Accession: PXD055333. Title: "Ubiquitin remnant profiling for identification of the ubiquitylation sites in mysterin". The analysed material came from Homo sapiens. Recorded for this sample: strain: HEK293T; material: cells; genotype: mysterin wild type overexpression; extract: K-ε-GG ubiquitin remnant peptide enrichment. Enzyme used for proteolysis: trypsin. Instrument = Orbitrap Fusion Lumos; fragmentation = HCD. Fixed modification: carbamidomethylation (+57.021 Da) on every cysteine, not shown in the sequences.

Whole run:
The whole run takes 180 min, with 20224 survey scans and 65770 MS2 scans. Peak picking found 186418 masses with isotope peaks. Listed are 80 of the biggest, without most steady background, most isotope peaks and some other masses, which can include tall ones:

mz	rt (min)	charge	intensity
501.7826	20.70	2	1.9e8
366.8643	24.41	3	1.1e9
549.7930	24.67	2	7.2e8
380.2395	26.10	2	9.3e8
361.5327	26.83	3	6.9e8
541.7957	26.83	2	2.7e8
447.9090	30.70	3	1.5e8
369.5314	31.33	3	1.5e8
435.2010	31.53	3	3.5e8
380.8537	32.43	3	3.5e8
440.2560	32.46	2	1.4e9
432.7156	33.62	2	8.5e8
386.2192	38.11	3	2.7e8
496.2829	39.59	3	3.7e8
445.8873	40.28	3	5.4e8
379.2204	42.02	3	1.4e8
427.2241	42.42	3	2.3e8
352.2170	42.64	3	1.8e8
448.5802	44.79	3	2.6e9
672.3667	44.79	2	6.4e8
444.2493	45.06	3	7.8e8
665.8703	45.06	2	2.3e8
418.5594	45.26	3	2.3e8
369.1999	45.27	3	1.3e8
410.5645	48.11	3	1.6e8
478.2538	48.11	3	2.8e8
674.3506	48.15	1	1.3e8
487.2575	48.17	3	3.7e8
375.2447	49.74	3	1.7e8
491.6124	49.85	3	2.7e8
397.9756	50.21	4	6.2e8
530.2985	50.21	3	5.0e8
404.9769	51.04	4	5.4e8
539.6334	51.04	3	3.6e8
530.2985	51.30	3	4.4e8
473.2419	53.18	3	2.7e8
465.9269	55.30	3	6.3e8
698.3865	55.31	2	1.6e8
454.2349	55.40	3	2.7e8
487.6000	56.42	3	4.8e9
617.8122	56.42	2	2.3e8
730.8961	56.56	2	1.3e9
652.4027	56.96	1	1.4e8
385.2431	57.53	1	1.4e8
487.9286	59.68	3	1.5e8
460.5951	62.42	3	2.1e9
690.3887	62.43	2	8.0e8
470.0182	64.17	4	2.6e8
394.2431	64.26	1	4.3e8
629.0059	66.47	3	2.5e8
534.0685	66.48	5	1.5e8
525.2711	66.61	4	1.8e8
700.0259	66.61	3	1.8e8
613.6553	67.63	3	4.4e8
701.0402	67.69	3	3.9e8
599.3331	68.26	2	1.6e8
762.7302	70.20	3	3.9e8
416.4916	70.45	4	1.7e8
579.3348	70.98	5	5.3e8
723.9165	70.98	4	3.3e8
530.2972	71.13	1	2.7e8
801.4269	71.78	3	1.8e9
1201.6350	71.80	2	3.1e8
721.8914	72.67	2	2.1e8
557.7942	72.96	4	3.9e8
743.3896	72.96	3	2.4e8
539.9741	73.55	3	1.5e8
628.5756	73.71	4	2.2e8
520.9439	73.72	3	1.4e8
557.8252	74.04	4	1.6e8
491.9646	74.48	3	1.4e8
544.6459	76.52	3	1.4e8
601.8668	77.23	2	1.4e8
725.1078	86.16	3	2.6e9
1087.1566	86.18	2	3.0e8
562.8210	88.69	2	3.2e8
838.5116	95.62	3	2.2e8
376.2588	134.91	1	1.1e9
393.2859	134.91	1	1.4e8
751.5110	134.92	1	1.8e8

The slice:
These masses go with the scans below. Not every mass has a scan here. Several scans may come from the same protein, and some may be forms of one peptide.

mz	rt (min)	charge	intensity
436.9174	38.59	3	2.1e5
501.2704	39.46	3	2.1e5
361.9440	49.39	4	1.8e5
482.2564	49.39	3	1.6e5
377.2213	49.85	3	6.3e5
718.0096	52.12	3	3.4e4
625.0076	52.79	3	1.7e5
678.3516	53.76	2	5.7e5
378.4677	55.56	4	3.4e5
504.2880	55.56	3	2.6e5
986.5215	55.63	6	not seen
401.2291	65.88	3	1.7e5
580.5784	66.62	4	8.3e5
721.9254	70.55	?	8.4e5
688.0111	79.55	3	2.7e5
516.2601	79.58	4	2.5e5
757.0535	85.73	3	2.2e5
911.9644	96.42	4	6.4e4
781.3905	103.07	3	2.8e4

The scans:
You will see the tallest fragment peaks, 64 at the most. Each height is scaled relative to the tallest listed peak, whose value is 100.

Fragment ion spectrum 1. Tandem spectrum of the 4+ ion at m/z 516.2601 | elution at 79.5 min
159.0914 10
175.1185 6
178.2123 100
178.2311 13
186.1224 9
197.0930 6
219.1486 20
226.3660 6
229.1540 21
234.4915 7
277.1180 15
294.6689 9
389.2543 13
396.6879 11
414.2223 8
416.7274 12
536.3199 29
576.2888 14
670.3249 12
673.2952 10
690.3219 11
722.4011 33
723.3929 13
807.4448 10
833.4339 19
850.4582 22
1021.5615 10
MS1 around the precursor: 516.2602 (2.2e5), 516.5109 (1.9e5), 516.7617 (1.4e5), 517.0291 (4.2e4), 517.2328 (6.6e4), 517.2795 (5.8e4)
Plausible peptides: {"GKFQDNFEFVQWFK[GG]K": "confident"}
From: Microtubule-associated protein RP/EB family member 1 (MAPRE1, Q15691)
Peak identities: imm(W) = 159.0914; b2 = 186.1224; y2 = 389.2543; y3 = 536.3199; b6-NH3 = 673.2952; b6 = 690.3219; y4 = 722.4011; y5-NH3 = 833.4339; y5 = 850.4582

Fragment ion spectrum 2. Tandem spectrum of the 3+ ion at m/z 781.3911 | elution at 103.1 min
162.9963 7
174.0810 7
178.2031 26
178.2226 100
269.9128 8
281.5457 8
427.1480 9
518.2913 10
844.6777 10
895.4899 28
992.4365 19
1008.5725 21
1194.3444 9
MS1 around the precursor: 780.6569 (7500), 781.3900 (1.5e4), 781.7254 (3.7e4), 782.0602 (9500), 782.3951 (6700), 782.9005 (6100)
Plausible peptides: {"DNPAEYASLMEILYTLK[GG]EK": "possible"}
From: Conserved oligomeric Golgi complex subunit 7 (COG7, P83436), if the peptide is right
Peak identities: y3 = 518.2913; y6 = 895.4899; y7 = 1008.5725

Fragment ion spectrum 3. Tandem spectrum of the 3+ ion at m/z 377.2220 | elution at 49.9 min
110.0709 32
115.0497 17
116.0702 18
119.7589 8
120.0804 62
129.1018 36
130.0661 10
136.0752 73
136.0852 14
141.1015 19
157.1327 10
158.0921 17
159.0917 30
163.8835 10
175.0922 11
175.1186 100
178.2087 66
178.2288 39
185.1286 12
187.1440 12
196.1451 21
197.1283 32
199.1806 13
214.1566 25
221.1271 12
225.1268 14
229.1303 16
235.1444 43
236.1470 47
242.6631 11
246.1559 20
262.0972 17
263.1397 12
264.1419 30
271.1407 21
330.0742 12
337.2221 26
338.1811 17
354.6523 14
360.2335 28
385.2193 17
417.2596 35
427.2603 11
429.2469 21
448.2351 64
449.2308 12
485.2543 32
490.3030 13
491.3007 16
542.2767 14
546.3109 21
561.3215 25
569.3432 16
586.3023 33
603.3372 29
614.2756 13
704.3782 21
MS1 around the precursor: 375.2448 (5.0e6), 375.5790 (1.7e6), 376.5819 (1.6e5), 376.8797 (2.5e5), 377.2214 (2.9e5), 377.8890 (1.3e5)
Plausible peptides: {"AAK[GG]ALLAMAR": "confident"}
From: AT-rich interactive domain-containing protein 1B (ARID1B, Q8NFD5)
Peak identities: y1-NH3 = 158.0921; y1 = 175.1186; y2-NH3 = 229.1303; y2 = 246.1559; b3 = 385.2193; y4 = 448.2351; y5 = 561.3215; b5 = 569.3432

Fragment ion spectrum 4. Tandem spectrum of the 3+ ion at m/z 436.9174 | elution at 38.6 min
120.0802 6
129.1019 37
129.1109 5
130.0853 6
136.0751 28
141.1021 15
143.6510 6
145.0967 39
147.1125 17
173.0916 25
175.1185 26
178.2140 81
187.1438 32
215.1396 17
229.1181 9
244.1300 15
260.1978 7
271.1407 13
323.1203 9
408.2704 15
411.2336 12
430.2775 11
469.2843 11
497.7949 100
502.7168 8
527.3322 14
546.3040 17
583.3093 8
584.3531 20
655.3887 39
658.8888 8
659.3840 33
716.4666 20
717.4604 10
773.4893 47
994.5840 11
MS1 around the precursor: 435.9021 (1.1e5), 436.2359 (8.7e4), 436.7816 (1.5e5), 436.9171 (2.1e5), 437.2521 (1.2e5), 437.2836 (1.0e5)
Plausible peptides: {"TAAAPK[GG]AGPGVVR": "confident"}
From: Microtubule-associated protein RP/EB family member 1 (MAPRE1, Q15691)
Peak identities: a2 = 145.0967; b2 = 173.0916; y1 = 175.1185; b3 = 244.1300; internal APK[GG] = 411.2336; y4 = 430.2775; y9 2+ = 497.7949; y5 = 527.3322; y6 = 584.3531; y7 = 655.3887; y9 = 994.5840

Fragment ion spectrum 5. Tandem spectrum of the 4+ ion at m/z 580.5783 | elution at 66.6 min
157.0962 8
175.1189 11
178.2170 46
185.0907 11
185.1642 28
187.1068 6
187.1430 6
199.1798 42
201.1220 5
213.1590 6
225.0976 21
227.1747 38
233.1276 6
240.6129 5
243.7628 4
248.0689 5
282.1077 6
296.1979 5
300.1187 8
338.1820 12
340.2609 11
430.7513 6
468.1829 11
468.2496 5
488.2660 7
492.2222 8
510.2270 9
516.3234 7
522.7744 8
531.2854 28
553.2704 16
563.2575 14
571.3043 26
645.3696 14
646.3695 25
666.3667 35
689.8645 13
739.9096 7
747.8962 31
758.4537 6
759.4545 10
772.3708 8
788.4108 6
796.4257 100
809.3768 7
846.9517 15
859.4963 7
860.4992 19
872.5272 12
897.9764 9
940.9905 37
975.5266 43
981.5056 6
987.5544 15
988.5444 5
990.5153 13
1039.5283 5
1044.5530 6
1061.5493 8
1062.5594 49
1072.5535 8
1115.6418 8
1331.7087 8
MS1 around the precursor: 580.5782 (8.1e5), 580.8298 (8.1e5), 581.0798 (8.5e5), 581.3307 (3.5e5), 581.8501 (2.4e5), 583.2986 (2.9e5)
Plausible peptides: {"LLIVSTTPYSEKDTK[GG]QILR": "confident"}
From: RuvB-like 2 (RUVBL2, Q9Y230)
Peak identities: y1 = 175.1189; internal IV-CO = 185.1642; internal VS = 187.1068; a2 = 199.1798; internal IV = 213.1590; b2 = 227.1747; b3 = 340.2609; y12 3+ = 531.2854; y10 2+ = 666.3667; y11 2+ = 747.8962; y12 2+ = 796.4257; y13 2+ = 846.9517; y6 = 872.5272; y15 2+ = 940.9905; y16-H2O 2+ = 981.5056; y7 = 987.5544; y16 2+ = 990.5153; y8 = 1115.6418; y10 = 1331.7087

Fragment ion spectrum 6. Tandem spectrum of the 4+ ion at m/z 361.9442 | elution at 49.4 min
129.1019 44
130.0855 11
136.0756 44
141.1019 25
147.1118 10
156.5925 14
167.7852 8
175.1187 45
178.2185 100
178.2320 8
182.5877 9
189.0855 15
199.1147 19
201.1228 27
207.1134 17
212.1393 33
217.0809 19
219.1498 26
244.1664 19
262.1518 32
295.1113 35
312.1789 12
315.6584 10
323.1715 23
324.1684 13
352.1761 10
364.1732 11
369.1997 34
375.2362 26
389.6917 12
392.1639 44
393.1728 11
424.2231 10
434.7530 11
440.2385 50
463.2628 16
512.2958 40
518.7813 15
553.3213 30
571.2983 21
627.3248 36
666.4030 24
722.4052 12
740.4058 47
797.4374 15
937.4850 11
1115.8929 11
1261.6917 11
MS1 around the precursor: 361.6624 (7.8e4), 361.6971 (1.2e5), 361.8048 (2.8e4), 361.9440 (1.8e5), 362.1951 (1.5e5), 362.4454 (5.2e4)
Plausible peptides: {"VFSEK[GG]LDHLSR": "confident"}
From: E3 ubiquitin-protein ligase RNF123 (RNF123, Q5XPI4)
Peak identities: y1 = 175.1187; a2 = 219.1498; y2 = 262.1518; y3 = 375.2362; b10 3+ = 424.2231; y4 = 512.2958; y5 = 627.3248; y6-H2O = 722.4052; y6 = 740.4058

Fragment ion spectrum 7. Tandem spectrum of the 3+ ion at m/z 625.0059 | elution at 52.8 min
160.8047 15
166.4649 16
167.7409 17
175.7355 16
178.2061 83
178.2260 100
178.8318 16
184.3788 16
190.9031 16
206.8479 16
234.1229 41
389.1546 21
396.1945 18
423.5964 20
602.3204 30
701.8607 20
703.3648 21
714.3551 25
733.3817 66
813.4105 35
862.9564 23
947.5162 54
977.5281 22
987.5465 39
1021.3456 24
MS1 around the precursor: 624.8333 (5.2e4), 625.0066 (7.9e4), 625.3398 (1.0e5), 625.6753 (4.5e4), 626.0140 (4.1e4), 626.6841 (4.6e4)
Plausible peptides: {"DKVQAGDVITIDK[GG]ATGK": "likely", "DKVQAGDVITIDKATGK[GG]": "unlikely"}
From: RuvB-like 2 (RUVBL2, Q9Y230)
Peak identities under the best match: b7 = 714.3551; y6 = 733.3817; b8 = 813.4105; y8 = 947.5162

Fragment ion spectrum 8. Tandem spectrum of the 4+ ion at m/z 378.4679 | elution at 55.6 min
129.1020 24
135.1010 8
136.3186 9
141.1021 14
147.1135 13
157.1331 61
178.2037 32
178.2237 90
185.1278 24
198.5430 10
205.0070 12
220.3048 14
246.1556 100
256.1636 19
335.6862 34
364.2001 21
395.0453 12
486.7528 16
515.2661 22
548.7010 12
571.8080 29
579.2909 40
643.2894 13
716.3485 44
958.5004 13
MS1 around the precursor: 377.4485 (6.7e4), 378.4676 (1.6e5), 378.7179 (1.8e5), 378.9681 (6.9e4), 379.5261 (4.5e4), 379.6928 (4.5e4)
Plausible peptides: {"LAAILAK[GG]HFADAR": "confident"}
From: E3 ubiquitin-protein ligase RNF123 (RNF123, Q5XPI4)
Peak identities: a2 = 157.1331; b2 = 185.1278; y2 = 246.1556; b3 = 256.1636; y8 2+ = 515.2661; y9 2+ = 571.8080; y5 = 579.2909; y6 = 716.3485; y7 = 958.5004

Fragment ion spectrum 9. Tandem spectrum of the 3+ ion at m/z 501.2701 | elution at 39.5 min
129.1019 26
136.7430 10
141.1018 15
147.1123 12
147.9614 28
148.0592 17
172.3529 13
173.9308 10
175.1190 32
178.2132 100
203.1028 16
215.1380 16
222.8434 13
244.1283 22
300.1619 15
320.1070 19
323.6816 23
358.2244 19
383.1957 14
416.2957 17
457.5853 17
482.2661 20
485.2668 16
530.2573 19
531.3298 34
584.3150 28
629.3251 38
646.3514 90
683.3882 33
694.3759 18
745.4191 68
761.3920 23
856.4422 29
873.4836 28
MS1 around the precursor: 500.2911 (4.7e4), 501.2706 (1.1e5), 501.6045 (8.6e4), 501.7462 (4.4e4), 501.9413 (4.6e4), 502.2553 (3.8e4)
Plausible peptides: {"K[GG]GTEVQVDDIKR": "confident"}
From: RuvB-like 2 (RUVBL2, Q9Y230)
Peak identities: y1 = 175.1190; b2 = 300.1619; y5 2+ = 323.6816; y3 = 416.2957; b4 = 530.2573; y4 = 531.3298; b5 = 629.3251; y5 = 646.3514; y6 = 745.4191; b7 = 856.4422; y7 = 873.4836

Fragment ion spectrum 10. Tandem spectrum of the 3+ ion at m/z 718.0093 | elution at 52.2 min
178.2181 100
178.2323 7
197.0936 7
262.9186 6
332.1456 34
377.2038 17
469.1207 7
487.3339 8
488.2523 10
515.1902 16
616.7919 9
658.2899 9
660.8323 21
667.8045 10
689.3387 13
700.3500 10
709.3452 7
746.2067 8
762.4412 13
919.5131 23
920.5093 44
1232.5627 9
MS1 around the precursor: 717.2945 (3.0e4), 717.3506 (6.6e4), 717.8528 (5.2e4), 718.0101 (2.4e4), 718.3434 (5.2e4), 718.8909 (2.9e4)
Plausible peptides: {"TGMESLTVTPCSK[GG]ASANQR": "possible"}
From: Pre-mRNA-splicing factor ATP-dependent RNA helicase DHX16 (DHX16, O60231), if the peptide is right
Peak identities: y4 = 488.2523; y10 2+ = 616.7919; y10 = 1232.5627

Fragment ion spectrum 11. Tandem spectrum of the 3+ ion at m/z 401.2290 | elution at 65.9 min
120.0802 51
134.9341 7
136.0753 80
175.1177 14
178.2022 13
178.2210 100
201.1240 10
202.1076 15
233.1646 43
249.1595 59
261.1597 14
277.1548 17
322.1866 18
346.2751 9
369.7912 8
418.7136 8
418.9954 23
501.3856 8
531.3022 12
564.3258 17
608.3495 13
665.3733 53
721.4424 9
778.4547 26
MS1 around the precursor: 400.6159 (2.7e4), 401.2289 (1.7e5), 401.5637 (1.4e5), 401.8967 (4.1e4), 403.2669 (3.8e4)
Plausible peptides: {"YIFLTK[GG]FR": "confident"}
From: E3 ubiquitin-protein ligase RNF123 (RNF123, Q5XPI4)
Peak identities: imm(F) = 120.0802; imm(Y) = 136.0753; y1 = 175.1177; internal IF-CO = 233.1646; a2 = 249.1595; internal IF = 261.1597; b2 = 277.1548; y2 = 322.1866; y3 = 564.3258; y4 = 665.3733; y5 = 778.4547

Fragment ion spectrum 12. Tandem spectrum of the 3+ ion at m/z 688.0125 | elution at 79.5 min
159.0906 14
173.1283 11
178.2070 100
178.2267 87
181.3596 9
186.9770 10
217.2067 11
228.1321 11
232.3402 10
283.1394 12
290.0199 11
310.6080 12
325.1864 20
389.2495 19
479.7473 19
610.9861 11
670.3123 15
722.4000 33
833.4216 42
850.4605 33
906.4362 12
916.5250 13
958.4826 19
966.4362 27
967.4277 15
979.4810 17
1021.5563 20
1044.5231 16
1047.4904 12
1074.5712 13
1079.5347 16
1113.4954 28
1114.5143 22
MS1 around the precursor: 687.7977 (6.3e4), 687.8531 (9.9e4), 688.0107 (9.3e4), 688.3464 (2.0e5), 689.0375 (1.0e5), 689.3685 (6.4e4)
Plausible peptides: {"GKFQDNFEFVQWFK[GG]K": "possible", "GKFQDNFEFVQWFKK[GG]": "possible"}
From: Microtubule-associated protein RP/EB family member 1 (MAPRE1, Q15691)
Peak identities under the best match: imm(W) = 159.0906; y2 = 389.2495; y4 = 722.4000; y5-NH3 = 833.4216; y5 = 850.4605; b8 = 966.4362; b9 = 1113.4954

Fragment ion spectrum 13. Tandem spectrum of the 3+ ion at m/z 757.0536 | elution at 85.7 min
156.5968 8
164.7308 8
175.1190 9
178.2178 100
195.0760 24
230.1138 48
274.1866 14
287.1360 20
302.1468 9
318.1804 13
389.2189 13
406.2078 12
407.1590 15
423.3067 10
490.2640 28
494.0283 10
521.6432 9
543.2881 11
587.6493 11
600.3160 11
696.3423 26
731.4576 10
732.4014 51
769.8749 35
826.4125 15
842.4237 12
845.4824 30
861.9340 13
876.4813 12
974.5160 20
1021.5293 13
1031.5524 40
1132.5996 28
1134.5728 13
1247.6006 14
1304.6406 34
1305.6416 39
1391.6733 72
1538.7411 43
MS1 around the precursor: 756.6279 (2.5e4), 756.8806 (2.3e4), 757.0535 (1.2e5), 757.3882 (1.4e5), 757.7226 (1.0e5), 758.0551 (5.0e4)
Plausible peptides: {"TQGFLALFSGDTGEIK[GG]SEVR": "confident"}
From: RuvB-like 2 (RUVBL2, Q9Y230)
Peak identities: y1 = 175.1190; b2 = 230.1138; y2 = 274.1866; b3 = 287.1360; internal GFL = 318.1804; internal GFLA = 389.2189; y4 = 490.2640; b6-H2O = 600.3160; y12 2+ = 696.3423; y5 = 732.4014; y13 2+ = 769.8749; y14 2+ = 826.4125; y6 = 845.4824; y15 2+ = 861.9340; y7 = 974.5160; y8 = 1031.5524; y9 = 1132.5996; y10 = 1247.6006; y11 = 1304.6406; y11 13C = 1305.6416; y12 = 1391.6733; y13 = 1538.7411

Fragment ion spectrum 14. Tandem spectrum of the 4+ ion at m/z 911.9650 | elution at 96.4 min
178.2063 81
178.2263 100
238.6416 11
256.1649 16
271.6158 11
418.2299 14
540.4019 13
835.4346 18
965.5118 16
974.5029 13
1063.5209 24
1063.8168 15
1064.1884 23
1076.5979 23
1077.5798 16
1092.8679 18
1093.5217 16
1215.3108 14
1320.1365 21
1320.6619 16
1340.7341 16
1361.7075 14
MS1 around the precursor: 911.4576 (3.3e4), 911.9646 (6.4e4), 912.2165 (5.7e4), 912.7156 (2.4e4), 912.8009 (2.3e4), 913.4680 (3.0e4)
Plausible peptides: no reliable match

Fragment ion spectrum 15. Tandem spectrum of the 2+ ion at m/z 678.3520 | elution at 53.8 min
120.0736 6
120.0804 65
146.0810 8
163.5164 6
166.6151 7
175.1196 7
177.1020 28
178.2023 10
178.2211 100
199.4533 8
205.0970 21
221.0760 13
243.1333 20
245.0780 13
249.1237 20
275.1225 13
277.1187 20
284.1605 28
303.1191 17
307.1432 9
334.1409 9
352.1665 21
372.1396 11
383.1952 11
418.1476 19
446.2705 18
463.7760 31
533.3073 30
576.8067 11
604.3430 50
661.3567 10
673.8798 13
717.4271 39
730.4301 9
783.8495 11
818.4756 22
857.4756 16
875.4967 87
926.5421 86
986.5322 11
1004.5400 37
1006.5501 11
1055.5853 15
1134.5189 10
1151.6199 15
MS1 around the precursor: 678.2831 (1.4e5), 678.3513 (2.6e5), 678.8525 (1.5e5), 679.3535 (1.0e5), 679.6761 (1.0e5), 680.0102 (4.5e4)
Plausible peptides: {"GFFEGTIASK[GG]GK": "likely", "GFFEGTIASKGK[GG]": "unlikely"}
From: Coatomer subunit alpha (COPA, P53621)
Peak identities under the best match: imm(F) = 120.0804; a2 = 177.1020; b2 = 205.0970; internal FE-CO = 249.1237; internal FE = 277.1187; internal FEG = 334.1409; b3 = 352.1665; y3 = 446.2705; y4 = 533.3073; y5 = 604.3430; y6 = 717.4271; y7 = 818.4756; y8 = 875.4967; y9-H2O = 986.5322; y9 = 1004.5400

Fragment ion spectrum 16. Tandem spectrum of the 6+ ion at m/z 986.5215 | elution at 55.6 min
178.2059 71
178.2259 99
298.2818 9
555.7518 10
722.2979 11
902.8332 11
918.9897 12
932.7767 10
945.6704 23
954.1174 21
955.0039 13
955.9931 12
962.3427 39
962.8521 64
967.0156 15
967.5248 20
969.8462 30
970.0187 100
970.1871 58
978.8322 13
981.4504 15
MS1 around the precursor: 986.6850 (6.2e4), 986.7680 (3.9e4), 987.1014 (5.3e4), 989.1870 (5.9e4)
Plausible peptides: none found

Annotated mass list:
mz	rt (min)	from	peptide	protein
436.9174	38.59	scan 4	TAAAPK[GG]AGPGVVR	MAPRE1
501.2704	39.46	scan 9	K[GG]GTEVQVDDIKR	RUVBL2
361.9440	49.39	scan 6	VFSEK[GG]LDHLSR	RNF123
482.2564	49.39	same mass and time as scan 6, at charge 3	VFSEK[GG]LDHLSR	RNF123
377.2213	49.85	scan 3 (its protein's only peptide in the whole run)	AAK[GG]ALLAMAR	ARID1B (rests on one peptide)
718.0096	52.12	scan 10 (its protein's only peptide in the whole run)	TGMESLTVTPCSK[GG]ASANQR (uncertain)	DHX16, if the peptide is right (rests on one peptide)
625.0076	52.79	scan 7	DKVQAGDVITIDK[GG]ATGK (site uncertain)	RUVBL2
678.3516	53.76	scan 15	GFFEGTIASK[GG]GK (site uncertain)	COPA
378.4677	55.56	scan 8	LAAILAK[GG]HFADAR	RNF123
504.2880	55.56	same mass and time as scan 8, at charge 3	LAAILAK[GG]HFADAR	RNF123
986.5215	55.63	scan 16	unknown	-
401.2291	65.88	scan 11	YIFLTK[GG]FR	RNF123
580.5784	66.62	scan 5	LLIVSTTPYSEKDTK[GG]QILR	RUVBL2
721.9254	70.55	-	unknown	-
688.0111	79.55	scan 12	GKFQDNFEFVQWFK[GG]K (site uncertain)	MAPRE1
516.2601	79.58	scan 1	GKFQDNFEFVQWFK[GG]K	MAPRE1
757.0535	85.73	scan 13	TQGFLALFSGDTGEIK[GG]SEVR	RUVBL2
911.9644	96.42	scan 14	unknown	-
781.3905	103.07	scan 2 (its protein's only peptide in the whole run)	DNPAEYASLMEILYTLK[GG]EK (uncertain)	COG7, if the peptide is right (rests on one peptide)

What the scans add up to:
- Scans 1, 4 and 12: 2 peptides of Microtubule-associated protein RP/EB family member 1 (MAPRE1, Q15691). These scans cover residues 99-113 and 169-181 of its 268 residues.
- Scans 5, 7, 9 and 13: 4 peptides of RuvB-like 2 (RUVBL2, Q9Y230). These scans cover residues 185-201, 254-273, 354-372 and 417-428 of its 463 residues.
- Scans 6, 8 and 11: 3 peptides of E3 ubiquitin-protein ligase RNF123 (RNF123, Q5XPI4). These scans cover residues 525-532, 810-820 and 900-912 of its 1314 residues.